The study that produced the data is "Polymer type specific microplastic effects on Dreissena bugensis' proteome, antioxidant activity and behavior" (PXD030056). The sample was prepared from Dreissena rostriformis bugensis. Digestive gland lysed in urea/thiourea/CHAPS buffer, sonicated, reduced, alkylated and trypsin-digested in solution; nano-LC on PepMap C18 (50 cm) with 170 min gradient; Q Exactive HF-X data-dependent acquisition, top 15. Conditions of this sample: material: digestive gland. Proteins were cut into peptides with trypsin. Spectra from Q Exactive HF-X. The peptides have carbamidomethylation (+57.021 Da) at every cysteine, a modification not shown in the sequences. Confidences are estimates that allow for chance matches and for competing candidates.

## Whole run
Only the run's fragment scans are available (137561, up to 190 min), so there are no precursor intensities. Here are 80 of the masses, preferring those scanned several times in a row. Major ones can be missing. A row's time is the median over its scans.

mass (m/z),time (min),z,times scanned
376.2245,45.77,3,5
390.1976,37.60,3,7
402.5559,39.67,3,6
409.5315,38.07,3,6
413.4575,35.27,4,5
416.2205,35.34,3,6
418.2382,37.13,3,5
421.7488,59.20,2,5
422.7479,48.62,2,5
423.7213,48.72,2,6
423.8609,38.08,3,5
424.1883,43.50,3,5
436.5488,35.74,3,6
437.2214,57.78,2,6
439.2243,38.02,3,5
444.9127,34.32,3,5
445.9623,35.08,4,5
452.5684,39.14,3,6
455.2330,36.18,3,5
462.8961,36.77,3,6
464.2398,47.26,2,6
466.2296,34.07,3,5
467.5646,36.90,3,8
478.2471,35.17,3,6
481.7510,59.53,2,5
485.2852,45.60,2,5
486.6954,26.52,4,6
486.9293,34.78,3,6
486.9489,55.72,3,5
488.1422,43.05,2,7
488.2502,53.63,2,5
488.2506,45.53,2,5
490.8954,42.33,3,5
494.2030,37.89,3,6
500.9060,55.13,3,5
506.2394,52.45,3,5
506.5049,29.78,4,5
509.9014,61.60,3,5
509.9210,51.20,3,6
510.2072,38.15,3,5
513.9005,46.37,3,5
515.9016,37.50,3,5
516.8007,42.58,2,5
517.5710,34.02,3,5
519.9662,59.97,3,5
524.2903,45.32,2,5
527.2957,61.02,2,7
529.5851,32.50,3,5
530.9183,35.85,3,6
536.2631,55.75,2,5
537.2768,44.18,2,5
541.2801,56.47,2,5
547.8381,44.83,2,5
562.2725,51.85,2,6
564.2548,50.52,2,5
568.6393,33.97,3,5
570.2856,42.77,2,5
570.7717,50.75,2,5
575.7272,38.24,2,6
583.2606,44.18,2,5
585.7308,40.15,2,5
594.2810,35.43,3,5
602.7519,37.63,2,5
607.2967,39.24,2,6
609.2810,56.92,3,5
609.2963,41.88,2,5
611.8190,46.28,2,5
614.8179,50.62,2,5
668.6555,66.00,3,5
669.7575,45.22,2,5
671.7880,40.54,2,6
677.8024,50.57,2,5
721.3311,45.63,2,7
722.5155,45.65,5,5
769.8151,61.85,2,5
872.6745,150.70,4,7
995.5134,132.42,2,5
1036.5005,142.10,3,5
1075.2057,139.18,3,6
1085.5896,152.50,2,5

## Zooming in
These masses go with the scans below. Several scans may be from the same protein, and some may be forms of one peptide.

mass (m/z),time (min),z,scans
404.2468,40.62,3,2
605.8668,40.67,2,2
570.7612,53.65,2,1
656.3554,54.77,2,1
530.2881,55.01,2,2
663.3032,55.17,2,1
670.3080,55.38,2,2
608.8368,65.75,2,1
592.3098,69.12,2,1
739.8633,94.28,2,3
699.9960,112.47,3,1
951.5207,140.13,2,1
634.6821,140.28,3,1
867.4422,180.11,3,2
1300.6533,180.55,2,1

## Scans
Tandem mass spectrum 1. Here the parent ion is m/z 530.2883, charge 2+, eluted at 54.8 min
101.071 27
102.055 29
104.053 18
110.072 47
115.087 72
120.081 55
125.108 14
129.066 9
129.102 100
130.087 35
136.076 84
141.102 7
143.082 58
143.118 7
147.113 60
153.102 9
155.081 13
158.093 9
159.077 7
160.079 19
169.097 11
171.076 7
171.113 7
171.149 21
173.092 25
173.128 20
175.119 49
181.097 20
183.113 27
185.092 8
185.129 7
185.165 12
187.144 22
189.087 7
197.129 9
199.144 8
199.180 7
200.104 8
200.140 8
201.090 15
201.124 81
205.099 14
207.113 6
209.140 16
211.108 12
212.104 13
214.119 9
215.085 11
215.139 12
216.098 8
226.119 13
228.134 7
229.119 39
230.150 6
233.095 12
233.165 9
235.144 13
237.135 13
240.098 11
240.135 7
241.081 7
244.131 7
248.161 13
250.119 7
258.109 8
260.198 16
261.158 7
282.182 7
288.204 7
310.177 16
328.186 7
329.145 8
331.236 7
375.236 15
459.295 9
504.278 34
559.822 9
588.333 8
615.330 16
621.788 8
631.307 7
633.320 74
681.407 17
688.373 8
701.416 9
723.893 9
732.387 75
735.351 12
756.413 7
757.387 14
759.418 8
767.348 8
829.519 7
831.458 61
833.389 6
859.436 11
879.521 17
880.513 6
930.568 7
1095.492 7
Fragment matches: a1 102.06, y1-17 158.09, y1 175.12, a2 201.12, b2-18 211.11, b2 229.12, y4-17^2 244.13, b3-18 310.18, b3 328.19, y3 375.24, y4 504.28, y5 633.32, y6 732.39, y7 831.46
Proposed peptide: EVVVEETVR
Conf.: secure
Protein: Major vault protein (DPMN_006608, A0A9D4MVN2, Dreissena polymorpha)
Likely also present: AAAEQSTTKLEQAIK, charge 3, m/z 530.29; its peaks: b2 143.08, y1 147.11, b3 214.12, y2 260.20, y3 331.24, y4 459.30, y5 588.33, y6 701.42, y7 829.52, y8 930.57

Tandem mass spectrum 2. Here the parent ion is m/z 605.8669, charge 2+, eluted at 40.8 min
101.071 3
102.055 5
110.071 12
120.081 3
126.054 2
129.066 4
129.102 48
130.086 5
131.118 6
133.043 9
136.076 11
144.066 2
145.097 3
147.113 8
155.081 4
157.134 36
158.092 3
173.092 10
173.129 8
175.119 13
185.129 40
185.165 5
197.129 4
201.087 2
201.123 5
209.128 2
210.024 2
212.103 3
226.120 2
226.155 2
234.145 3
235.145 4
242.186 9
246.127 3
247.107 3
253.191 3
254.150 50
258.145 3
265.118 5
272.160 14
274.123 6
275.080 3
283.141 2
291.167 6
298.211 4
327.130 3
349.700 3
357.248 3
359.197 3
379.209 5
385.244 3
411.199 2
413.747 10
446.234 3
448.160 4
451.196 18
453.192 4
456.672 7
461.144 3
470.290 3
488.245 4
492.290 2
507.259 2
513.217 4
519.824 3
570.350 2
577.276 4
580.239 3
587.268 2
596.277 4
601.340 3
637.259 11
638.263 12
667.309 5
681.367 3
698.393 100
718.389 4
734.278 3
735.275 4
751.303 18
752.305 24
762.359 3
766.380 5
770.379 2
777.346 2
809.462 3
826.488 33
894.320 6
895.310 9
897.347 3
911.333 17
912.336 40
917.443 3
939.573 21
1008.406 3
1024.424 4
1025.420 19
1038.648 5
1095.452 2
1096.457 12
Fragment matches: Q immonium 101.07, a2 145.10, b2-18 155.08, y1-17 158.09, b2 173.09, y1 175.12, b3-18 254.15, b3 272.16, y6^2 349.70, a4 357.25, b4 385.24, internal-PNQA 411.20, y7^2 413.75, y8^2 470.29, y9^2 519.82, y10^2 570.35, y5 601.34, y6-17 681.37, y6 698.39, y7-17 809.46, y7 826.49, y8 939.57, y9 1038.65
Proposed peptide: ATVIKPNQAIR
Conf.: secure
Protein: Major vault protein (DPMN_006608, A0A9D4MVN2, Dreissena polymorpha)
Likely also present: IAICNGECGSK, charge 2, m/z 604.77; its peaks: y1 147.11, b2 185.13, y2 234.15, y3 291.17, b3 298.21, y4 451.20, y5 580.24, y6 637.26, y7 751.30, y8 911.33, y9 1024.42, y10 1095.45

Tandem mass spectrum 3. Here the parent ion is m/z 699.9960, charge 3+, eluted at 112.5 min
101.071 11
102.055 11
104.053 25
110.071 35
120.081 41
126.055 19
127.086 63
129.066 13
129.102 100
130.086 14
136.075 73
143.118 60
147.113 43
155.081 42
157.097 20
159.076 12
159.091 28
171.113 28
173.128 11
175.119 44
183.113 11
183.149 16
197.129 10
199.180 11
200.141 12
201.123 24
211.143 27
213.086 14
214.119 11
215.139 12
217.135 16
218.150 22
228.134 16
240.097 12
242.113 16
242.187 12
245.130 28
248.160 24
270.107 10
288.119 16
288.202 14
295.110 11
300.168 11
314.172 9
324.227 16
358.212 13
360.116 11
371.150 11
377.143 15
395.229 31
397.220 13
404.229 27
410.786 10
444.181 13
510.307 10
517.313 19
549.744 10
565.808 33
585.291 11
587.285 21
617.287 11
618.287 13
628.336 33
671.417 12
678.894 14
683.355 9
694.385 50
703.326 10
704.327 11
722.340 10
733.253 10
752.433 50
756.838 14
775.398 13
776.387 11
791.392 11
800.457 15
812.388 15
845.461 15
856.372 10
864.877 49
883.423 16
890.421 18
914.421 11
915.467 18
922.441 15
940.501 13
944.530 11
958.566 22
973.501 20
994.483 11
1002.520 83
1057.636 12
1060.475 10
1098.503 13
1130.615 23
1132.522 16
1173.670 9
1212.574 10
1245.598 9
Fragment matches: Q immonium 101.07, E immonium 102.06, M immonium 104.05, y1-18 129.10, y1-17 130.09, Y immonium 136.08, a2 143.12, y1 147.11, W immonium 159.09, b2 171.11, y2-18 200.14, y2-17 201.12, y2 218.15, internal-TGE-18 270.11, internal-TGE 288.12, y3 404.23, y4 517.31, y5-18 628.34, b7-18 704.33, b7 722.34, y6 775.40, y7 890.42, y9 1132.52, y10 1245.60
Proposed peptide: AVTGETYMINQDEELWAK
Conf.: secure
Protein: Major vault protein (DPMN_006608, A0A9D4MVN2, Dreissena polymorpha)

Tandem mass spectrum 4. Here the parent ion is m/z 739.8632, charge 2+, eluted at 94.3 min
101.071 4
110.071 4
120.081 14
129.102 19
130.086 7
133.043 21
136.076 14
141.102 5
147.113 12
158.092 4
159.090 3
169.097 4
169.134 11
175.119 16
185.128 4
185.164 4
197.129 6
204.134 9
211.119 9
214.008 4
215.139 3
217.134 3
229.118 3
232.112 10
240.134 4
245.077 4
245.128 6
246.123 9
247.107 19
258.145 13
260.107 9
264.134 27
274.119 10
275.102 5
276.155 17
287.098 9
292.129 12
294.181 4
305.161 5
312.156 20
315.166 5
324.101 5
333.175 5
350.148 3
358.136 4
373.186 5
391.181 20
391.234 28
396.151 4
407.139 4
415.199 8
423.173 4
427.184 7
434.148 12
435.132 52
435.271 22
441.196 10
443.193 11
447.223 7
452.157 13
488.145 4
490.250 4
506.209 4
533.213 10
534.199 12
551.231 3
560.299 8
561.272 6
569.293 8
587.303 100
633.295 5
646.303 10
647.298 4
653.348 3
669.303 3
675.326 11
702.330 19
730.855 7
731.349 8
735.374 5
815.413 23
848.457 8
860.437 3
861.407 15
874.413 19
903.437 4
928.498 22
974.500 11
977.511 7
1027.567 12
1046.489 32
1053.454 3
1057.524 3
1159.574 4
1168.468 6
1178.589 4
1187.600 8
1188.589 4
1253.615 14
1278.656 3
Fragment matches: a1 101.07, y1-18 129.10, y1-17 130.09, C(cam) immonium 133.04, Y immonium 136.08, y1 147.11, internal-PV-28 169.13, internal-PV 197.13, internal-LD 229.12, internal-CV-28 232.11, internal-DE 245.08, y2-18 258.15, internal-CV 260.11, a2 264.13, b2-18 274.12, b2-17 275.10, y2 276.16, b2 292.13, internal-DPV 312.16, internal-YC 324.10, y3 391.18, internal-DPVD 427.18, b3-18 434.15, b3-17 435.13, internal-PVDE 441.20, b3 452.16, y4 490.25, b4-18 533.21, b4-17 534.20, b4 551.23, y5-18 569.29, y5 587.30, b5-18 646.30, y6 702.33, parent-18^2 730.86, parent-17^2 731.35, y7 815.41, b7-18 874.41, y8 928.50, y9 1027.57, y10 1187.60
Proposed peptide: QYCVILDPVDEK
Conf.: secure
Protein: Major vault protein (DPMN_006608, A0A9D4MVN2, Dreissena polymorpha)

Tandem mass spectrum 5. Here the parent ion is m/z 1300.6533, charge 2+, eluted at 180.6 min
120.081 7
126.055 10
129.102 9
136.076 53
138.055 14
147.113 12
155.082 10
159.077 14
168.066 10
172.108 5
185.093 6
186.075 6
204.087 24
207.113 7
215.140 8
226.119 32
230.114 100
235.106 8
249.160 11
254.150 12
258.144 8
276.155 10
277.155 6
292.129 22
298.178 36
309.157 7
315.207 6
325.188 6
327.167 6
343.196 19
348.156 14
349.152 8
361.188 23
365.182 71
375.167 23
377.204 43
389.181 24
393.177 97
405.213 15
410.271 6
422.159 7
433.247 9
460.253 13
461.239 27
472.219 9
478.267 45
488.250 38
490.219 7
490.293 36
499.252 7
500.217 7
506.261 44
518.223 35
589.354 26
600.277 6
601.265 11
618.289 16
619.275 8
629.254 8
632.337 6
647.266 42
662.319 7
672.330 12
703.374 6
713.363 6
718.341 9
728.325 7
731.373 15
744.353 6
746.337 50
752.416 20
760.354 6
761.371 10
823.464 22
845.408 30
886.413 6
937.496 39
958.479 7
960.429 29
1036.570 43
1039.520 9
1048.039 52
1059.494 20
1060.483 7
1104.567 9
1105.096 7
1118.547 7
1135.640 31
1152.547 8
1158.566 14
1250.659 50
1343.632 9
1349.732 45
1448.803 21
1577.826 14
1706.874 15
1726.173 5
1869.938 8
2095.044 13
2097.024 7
Fragment matches: y1-18 129.10, Y immonium 136.08, y1 147.11, internal-PG 155.08, b2 159.08, internal-AY-28 207.11, internal-LT 215.14, internal-PGA 226.12, b3 230.11, internal-AY 235.11, internal-YL-28 249.16, y2-18 258.14, y2 276.16, internal-YL 277.16, internal-GAY 292.13, internal-NAY 349.15, a4 365.18, b4-18 375.17, y3 377.20, internal-PGAY 389.18, b4 393.18, internal-GAYL 405.21, internal-YEE 422.16, a5 478.27, b5-18 488.25, y4 490.29, b5 506.26, internal-PGAYE 518.22, y5 589.35, internal-PGAYEE 647.27, a8 703.37, b8-18 713.36, b8 731.37, y6 752.42, y7 823.46, y8 937.50, y9 1036.57, y19-17^2 1039.52, y19^2 1048.04, y20^2 1104.57, y10 1135.64, y11 1250.66, y12 1349.73, y13 1448.80, y14 1577.83, y15 1706.87, y16 1869.94, y19 2095.04
Proposed peptide: TGAYLPGAYEEVVDVVNAYVLTEK
Conf.: secure
Protein: Major vault protein (DPMN_006608, A0A9D4MVN2, Dreissena polymorpha)

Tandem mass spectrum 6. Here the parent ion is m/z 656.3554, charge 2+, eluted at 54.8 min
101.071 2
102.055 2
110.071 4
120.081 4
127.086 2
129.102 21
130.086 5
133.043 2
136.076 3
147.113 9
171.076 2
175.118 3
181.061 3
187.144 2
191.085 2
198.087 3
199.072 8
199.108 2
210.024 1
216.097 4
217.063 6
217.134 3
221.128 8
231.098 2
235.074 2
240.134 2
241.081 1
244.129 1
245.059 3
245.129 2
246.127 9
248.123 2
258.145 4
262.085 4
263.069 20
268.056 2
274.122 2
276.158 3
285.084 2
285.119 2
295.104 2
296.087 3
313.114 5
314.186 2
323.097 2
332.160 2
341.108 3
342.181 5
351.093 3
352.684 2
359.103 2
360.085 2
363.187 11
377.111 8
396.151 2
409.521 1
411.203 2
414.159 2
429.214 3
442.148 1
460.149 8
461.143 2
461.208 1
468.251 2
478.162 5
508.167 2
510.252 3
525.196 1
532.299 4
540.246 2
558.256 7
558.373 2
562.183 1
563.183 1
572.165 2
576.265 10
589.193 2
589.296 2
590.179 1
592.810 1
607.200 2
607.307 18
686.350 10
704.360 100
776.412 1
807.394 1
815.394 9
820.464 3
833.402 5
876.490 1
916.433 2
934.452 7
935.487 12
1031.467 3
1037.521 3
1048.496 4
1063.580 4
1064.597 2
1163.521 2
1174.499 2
Fragment matches: F immonium 120.08, y1-18 129.10, y1-17 130.09, y1 147.11, a2 221.13, y8^2 468.25, y9^2 532.30, y5 558.37, y7 820.46, y8 935.49, y9 1063.58
Proposed peptide: TFKDDFGVVRK
Conf.: probable
Protein: Major vault protein (DPMN_006608, A0A9D4MVN2, Dreissena polymorpha)
Likely also present: M(ox)DNTEPPFSEK, charge 2, m/z 655.78; its peaks: b2 263.07, y2 276.16, y3 363.19, b3 377.11, b4 478.16, y4 510.25, b5 607.20, y5 607.31, y6 704.36, y7 833.40, y8 934.45, y9 1048.50, y10 1163.52

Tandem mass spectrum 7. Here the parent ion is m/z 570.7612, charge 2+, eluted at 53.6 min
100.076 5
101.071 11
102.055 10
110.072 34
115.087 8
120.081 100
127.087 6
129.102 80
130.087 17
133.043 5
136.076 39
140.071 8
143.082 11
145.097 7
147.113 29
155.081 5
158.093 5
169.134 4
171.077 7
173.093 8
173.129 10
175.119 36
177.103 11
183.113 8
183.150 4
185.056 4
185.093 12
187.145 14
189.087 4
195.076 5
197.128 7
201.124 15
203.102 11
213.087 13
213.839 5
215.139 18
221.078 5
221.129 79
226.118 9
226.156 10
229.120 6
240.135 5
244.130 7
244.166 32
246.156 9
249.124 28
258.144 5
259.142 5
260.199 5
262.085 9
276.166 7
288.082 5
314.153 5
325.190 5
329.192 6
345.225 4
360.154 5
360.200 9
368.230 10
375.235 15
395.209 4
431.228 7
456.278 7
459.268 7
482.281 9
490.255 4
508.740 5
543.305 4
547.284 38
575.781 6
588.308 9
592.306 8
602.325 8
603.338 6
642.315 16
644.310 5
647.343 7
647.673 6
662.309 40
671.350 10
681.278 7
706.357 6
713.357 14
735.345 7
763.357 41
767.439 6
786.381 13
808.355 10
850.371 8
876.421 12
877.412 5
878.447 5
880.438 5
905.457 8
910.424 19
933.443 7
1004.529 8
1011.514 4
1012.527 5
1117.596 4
Fragment matches: a1 102.06, F immonium 120.08, y1-17 158.09, y1 175.12, a2 203.10, b2-18 213.09, y2-17 259.14, y2 276.17, internal-DGD 288.08, b3-18 360.15, y3 375.24, y5 547.28, y6 662.31, y7 763.36, y8 910.42
Proposed peptide: ETFTDGDVTR
Conf.: secure
Protein: Major vault protein (DPMN_006608, A0A9D4MVN2, Dreissena polymorpha)

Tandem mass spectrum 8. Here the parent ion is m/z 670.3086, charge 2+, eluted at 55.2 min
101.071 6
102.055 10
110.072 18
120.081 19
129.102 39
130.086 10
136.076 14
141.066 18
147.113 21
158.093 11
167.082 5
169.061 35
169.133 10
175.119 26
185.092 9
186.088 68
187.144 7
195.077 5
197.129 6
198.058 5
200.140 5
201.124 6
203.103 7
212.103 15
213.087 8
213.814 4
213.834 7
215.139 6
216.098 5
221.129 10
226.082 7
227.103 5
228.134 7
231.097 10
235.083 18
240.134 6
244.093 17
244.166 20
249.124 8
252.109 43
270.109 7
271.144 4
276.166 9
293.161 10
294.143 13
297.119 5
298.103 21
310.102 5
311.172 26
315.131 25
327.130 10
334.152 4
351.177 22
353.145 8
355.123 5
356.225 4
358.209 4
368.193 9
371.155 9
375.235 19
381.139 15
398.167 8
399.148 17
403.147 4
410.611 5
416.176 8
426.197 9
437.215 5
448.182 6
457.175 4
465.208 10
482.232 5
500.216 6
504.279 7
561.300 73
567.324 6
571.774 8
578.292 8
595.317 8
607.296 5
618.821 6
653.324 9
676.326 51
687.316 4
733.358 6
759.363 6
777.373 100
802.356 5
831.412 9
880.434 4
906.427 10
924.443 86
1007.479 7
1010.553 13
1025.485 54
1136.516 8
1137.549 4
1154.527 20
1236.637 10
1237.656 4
Fragment matches: nothing assigned
Proposed peptide: none found

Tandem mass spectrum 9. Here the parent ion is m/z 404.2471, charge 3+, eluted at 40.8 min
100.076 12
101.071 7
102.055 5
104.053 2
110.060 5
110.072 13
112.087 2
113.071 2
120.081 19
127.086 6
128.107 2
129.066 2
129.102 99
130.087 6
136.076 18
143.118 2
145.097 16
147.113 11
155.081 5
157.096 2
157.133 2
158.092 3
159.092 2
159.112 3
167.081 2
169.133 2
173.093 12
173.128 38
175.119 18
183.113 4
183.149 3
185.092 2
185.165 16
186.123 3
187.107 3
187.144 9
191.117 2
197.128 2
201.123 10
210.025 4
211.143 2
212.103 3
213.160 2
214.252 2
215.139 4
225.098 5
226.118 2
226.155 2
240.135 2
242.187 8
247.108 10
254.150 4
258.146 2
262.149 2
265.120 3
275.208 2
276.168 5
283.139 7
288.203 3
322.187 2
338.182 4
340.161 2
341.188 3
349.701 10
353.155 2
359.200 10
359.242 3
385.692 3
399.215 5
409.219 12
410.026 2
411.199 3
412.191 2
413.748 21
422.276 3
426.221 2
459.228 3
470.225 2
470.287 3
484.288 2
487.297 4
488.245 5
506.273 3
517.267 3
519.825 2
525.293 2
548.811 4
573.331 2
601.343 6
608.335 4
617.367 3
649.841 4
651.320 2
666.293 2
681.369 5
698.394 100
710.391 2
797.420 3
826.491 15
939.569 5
The same neutral mass as scan 2, in a different charge state and at about the same time. Shared peaks include that scan's y5, y6, y6^2, y7, y7^2, y8, y8^2 and y9^2.
Fragment matches: Q immonium 101.07, R-17 immonium 112.09, a2 145.10, b2-18 155.08, y1-17 158.09, b2 173.09, y1 175.12, b3-18 254.15, y2 288.20, internal-PNQ 340.16, y6-17^2 341.19, y6^2 349.70, y3 359.24, internal-PNQA 411.20, y7^2 413.75, y8^2 470.29, y4 487.30, y9^2 519.83, y5 601.34, y6-17 681.37, y6 698.39, y7 826.49, y8 939.57
Proposed peptide: ATVIKPNQAIR
Conf.: secure
Protein: Major vault protein (DPMN_006608, A0A9D4MVN2, Dreissena polymorpha)

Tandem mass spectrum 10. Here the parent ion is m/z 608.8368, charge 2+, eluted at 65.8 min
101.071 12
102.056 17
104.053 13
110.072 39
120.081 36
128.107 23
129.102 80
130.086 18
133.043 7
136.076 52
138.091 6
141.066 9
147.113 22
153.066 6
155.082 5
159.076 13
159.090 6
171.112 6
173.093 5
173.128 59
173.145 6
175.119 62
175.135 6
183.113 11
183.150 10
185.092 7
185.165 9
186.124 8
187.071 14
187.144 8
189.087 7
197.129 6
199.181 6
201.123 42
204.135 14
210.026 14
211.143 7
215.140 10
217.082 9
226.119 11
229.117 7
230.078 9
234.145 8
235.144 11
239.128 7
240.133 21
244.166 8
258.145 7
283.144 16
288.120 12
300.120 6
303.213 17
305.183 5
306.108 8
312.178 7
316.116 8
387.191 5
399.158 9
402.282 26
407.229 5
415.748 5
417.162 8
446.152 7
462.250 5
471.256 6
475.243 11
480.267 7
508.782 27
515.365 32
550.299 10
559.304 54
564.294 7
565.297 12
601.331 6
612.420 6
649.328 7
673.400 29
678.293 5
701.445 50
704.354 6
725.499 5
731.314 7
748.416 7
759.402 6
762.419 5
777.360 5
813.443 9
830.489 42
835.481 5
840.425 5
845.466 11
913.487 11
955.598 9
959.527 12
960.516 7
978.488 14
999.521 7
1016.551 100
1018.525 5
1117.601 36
Fragment matches: E immonium 102.06, internal-TG-18 141.07, internal-TG 159.08, W immonium 159.09, a2 173.13, y1 175.12, b2-18 183.11, internal-GE 187.07, b2 201.12, b3-18 240.13, b3 258.15, internal-TGE 288.12, y2 303.21, internal-GEE 316.12, b4 387.19, y3 402.28, y6^2 415.75, internal-TGEE 417.16, y7^2 480.27, y8^2 508.78, y4 515.37, y9-18^2 550.30, y9^2 559.30, y5 701.45, y6 830.49, y7 959.53, y8-17 999.52, y8 1016.55, y9 1117.60
Proposed peptide: VTGEEWLVKR
Conf.: secure
Protein: Major vault protein (DPMN_006608, A0A9D4MVN2, Dreissena polymorpha)

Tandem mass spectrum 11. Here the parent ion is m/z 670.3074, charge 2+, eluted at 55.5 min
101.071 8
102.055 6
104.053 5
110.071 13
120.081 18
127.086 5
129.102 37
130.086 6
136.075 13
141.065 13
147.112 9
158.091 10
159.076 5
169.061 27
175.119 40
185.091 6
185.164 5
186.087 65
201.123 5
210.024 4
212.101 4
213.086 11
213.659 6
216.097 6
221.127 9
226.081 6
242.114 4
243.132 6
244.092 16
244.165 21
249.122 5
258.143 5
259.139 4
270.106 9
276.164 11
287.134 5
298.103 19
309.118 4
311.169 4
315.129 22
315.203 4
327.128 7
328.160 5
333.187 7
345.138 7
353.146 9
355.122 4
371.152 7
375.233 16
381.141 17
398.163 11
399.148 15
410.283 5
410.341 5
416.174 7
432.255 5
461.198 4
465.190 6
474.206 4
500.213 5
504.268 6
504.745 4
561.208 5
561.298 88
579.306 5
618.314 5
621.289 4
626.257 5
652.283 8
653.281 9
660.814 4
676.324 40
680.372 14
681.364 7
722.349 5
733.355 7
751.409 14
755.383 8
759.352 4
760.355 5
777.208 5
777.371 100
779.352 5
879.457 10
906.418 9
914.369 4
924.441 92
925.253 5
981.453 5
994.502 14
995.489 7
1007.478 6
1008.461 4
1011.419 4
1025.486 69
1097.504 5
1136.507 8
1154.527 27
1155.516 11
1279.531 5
Fragment matches: nothing assigned
Proposed peptide: no confident match

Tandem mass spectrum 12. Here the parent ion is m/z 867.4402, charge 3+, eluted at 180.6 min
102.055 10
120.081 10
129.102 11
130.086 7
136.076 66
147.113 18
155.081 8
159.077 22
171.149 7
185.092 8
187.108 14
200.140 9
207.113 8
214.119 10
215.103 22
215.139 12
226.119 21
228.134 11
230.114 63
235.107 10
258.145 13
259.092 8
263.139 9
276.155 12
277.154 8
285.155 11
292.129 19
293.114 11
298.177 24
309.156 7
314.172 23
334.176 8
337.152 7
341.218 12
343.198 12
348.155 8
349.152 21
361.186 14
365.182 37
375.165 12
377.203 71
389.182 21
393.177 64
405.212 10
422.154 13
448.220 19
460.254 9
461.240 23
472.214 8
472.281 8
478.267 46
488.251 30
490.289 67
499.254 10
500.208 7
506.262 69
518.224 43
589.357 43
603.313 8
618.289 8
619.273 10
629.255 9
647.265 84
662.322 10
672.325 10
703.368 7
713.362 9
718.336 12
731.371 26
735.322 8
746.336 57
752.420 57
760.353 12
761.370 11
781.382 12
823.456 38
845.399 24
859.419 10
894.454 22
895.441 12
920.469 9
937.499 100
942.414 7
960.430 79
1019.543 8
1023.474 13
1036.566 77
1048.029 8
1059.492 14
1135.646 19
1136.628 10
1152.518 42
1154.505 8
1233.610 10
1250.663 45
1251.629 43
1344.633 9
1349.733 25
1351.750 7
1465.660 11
Same neutral mass as scan 5, at another charge and at about the same time. Shared peaks include scan 5's y6, y7, y8, y9, y10, y11, y12 and y19^2.
Fragment matches: E immonium 102.06, y1-18 129.10, y1-17 130.09, Y immonium 136.08, y1 147.11, internal-PG 155.08, b2 159.08, internal-VD-28 187.11, internal-AY-28 207.11, internal-VN 214.12, internal-VD 215.10, internal-LT 215.14, internal-PGA 226.12, b3 230.11, internal-AY 235.11, y2-18 258.15, internal-EE 259.09, internal-YV 263.14, y2 276.16, internal-YL 277.15, internal-VNA 285.16, internal-GAY 292.13, internal-YE 293.11, internal-VVD 314.17, internal-AYV 334.18, internal-NAY 349.15, a4 365.18, b4-18 375.17, y3 377.20, internal-PGAY 389.18, b4 393.18, internal-GAYL 405.21, internal-YEE 422.15, internal-VNAY 448.22, y8-18^2 460.25, y4-18 472.28, a5 478.27, b5-18 488.25, y4 490.29, b5 506.26, internal-PGAYE 518.22, y5 589.36, b6 603.31, internal-PGAYEE 647.27, b8-18 713.36, b8 731.37, y6 752.42, y7 823.46, y8-17 920.47, y8 937.50, y9-17 1019.54, b10 1023.47, y9 1036.57, y19^2 1048.03, y10 1135.65, b11 1152.52, y11 1250.66, y12 1349.73
Proposed peptide: TGAYLPGAYEEVVDVVNAYVLTEK
Conf.: secure
Protein: Major vault protein (DPMN_006608, A0A9D4MVN2, Dreissena polymorpha)

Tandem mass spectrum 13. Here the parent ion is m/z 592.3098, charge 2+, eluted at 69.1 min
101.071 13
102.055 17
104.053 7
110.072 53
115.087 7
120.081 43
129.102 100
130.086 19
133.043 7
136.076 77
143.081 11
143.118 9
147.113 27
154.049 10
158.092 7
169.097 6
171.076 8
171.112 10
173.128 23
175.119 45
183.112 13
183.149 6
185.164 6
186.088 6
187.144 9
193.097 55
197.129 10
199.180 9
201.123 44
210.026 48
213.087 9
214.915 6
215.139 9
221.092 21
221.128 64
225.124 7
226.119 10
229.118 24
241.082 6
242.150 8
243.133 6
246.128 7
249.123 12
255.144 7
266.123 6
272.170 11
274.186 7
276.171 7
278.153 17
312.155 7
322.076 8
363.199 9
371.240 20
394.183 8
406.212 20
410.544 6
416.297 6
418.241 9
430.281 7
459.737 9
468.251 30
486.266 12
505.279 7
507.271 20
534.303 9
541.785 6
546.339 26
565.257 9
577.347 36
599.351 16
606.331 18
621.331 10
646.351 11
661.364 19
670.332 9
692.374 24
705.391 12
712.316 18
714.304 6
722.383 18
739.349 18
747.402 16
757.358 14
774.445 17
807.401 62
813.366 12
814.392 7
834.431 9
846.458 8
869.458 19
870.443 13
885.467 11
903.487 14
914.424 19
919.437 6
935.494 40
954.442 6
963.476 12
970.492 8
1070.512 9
Against scan 6, the neutral mass is about 128.09 Da lighter. Shifted by that mass, divided by the ion's charge: that scan's y5 to 430.28 (y4 here), y7 to 692.37 (y6 here), y8 to 807.40 (y7 here), y9 to 935.49 (y8 here), y9^2 to 468.25 (y8^2 here).
Fragment matches: F immonium 120.08, y1-17 158.09, y1 175.12, a2 221.13, b2 249.12, y2 274.19, y4 430.28, y8-17^2 459.74, y8^2 468.25, y9^2 541.79, y5 577.35, y6 692.37, y7 807.40, y8 935.49
Proposed peptide: TFKDDFGVVR
Conf.: secure
Protein: Major vault protein (DPMN_006608, A0A9D4MVN2, Dreissena polymorpha)
Likely also present: HQGALYSLELDGSVRK, charge 3, m/z 591.65; its peaks: y1 147.11, b2 266.12, b4 394.18, b5 507.27, y5 546.34, y6 661.36, b6 670.33, y7 774.45, b8 870.44, y8 903.49

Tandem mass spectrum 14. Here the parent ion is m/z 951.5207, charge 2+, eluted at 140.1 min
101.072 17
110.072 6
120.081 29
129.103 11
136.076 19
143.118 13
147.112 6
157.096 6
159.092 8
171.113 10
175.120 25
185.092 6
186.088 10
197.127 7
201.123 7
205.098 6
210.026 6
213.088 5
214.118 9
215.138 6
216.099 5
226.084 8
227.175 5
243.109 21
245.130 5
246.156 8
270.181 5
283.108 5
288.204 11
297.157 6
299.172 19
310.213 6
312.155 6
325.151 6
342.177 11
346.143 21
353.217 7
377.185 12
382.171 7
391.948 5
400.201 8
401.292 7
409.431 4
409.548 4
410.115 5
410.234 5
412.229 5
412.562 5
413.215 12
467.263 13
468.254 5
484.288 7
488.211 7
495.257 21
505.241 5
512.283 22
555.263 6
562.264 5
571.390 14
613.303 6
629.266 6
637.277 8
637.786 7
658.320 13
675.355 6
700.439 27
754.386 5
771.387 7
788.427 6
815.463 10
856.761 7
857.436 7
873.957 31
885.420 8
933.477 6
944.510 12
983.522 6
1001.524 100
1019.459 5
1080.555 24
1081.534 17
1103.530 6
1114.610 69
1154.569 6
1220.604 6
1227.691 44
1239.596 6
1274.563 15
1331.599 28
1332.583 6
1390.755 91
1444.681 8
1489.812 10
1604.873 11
Fragment matches: Q immonium 101.07, Y immonium 136.08, a2 143.12, b2 171.11, y1 175.12, internal-NV 214.12, internal-IL 227.18, internal-QN 243.11, y2 288.20, b3 299.17, internal-QNV 342.18, internal-NVY 377.19, y3 401.29, b4 413.22, a5 484.29, b5-17 495.26, internal-QNVY 505.24, b5 512.28, y5 571.39, b6-17 658.32, b6 675.36, y6 700.44, b7 788.43, y7 815.46, y8 944.51, y9-18 983.52, y9 1001.52, y10 1114.61, y11 1227.69, y12 1390.76, y13 1489.81
Proposed peptide: GIQNVYILGEDEGLILR
Conf.: secure
Protein: Major vault protein (DPMN_006608, A0A9D4MVN2, Dreissena polymorpha)

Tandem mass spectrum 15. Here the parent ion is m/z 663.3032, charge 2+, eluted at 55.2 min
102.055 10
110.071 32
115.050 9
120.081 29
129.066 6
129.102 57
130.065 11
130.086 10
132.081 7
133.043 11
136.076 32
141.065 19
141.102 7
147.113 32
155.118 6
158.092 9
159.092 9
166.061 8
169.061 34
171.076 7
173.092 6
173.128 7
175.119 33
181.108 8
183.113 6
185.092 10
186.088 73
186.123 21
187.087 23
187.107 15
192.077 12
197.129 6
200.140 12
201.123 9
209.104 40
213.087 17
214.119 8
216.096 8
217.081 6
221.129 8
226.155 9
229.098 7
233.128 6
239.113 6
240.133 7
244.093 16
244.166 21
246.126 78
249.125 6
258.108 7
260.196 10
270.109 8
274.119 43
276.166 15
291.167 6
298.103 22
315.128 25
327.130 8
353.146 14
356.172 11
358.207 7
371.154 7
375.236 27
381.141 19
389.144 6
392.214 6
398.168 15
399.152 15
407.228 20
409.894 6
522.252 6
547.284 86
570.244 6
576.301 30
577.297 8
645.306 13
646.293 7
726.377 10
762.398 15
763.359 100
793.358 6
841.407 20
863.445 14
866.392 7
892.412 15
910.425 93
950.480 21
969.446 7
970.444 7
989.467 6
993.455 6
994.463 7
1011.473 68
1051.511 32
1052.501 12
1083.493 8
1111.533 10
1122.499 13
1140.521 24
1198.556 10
Against scan 7, the neutral mass is about 185.08 Da heavier. The peaks in common include that scan's y1, y2, y3, y5, y7 and y8.
Fragment matches: E immonium 102.06, F immonium 120.08, a2 158.09, b2-17 169.06, internal-VT-28 173.13, y1 175.12, internal-VT-18 183.11, b2 186.09, internal-VT 201.12, internal-NE-28 216.10, internal-TD 217.08, internal-TF-28 221.13, internal-NE 244.09, internal-TF 249.13, y2 276.17, b3-17 298.10, b3 315.13, y3-17 358.21, y3 375.24, b4-18 398.17, b4-17 399.15, y5 547.28, y7 763.36, y8-18 892.41, y8 910.43, y9-18 993.46, y9 1011.47, y10-18 1122.50, y10 1140.52
Proposed peptide: ANETFTDGDVTR
Conf.: secure
Protein: Major vault protein (DPMN_006608, A0A9D4MVN2, Dreissena polymorpha)
Likely also present: KFGCTEFVNPK, charge 2, m/z 663.83; its peaks: y1 147.11, y2 244.17, b8 969.45, y8 994.46, b9 1083.49, y10 1198.56

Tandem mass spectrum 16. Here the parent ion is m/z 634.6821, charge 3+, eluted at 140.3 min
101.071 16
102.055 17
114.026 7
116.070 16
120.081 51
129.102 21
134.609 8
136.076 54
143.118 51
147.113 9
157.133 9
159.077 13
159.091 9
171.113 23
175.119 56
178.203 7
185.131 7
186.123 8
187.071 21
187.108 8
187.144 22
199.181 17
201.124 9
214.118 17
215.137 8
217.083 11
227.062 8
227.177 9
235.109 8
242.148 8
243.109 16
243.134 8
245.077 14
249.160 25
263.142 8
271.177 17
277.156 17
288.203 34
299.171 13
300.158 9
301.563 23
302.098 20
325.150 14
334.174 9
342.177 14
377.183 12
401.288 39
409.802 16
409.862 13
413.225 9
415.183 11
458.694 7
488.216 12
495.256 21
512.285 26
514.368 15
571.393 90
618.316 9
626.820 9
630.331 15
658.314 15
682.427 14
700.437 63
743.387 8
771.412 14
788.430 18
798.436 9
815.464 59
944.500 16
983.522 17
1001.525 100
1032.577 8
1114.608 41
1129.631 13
The same neutral mass as scan 14, in a different charge state and at about the same time. The peaks in common include that scan's y2, y3, y5, y6, y7, y8, y9 and y10.
Fragment matches: Q immonium 101.07, E immonium 102.06, Y immonium 136.08, a2 143.12, internal-GE-28 159.08, b2 171.11, y1 175.12, internal-NV-28 186.12, internal-GE 187.07, internal-IL-28 199.18, internal-NV 214.12, internal-ED-28 217.08, internal-IL 227.18, internal-IQ 242.15, internal-QN 243.11, internal-ED 245.08, internal-YI-28 249.16, a3 271.18, internal-YI 277.16, y2 288.20, b3 299.17, internal-LGE 300.16, internal-GED 302.10, internal-QNV 342.18, internal-NVY 377.18, y3 401.29, internal-LGED 415.18, b5-17 495.26, b5 512.29, y4 514.37, y5 571.39, b6-17 658.31, y6-18 682.43, y6 700.44, b7-17 771.41, b7 788.43, y7-17 798.44, y7 815.46, y8 944.50, y9-18 983.52, y9 1001.53, y10 1114.61
Proposed peptide: GIQNVYILGEDEGLILR
Conf.: secure
Protein: Major vault protein (DPMN_006608, A0A9D4MVN2, Dreissena polymorpha)

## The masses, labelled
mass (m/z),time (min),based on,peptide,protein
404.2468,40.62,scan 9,ATVIKPNQAIR,Major vault protein (A0A9D4MVN2)
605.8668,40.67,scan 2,ATVIKPNQAIR,Major vault protein (A0A9D4MVN2)
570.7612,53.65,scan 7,ETFTDGDVTR,Major vault protein (A0A9D4MVN2)
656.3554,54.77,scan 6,TFKDDFGVVRK,Major vault protein (A0A9D4MVN2)
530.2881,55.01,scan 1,EVVVEETVR,Major vault protein (A0A9D4MVN2)
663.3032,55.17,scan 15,ANETFTDGDVTR,Major vault protein (A0A9D4MVN2)
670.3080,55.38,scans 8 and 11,not assigned,-
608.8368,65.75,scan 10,VTGEEWLVKR,Major vault protein (A0A9D4MVN2)
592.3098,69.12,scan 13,TFKDDFGVVR,Major vault protein (A0A9D4MVN2)
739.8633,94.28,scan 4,QYCVILDPVDEK,Major vault protein (A0A9D4MVN2)
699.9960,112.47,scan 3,AVTGETYMINQDEELWAK,Major vault protein (A0A9D4MVN2)
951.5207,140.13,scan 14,GIQNVYILGEDEGLILR,Major vault protein (A0A9D4MVN2)
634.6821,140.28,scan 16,GIQNVYILGEDEGLILR,Major vault protein (A0A9D4MVN2)
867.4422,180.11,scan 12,TGAYLPGAYEEVVDVVNAYVLTEK,Major vault protein (A0A9D4MVN2)
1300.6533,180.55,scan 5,TGAYLPGAYEEVVDVVNAYVLTEK,Major vault protein (A0A9D4MVN2)

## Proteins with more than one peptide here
- Scans 1, 2, 3, 4, 5, 6, 7, 9, 10, 12, 13, 14, 15 and 16: 11 peptides of Major vault protein (DPMN_006608, A0A9D4MVN2, Dreissena polymorpha). These scans cover residues 161-180, 196-229, 239-249, 285-296, 324-352 and 401-418 of its 863 residues.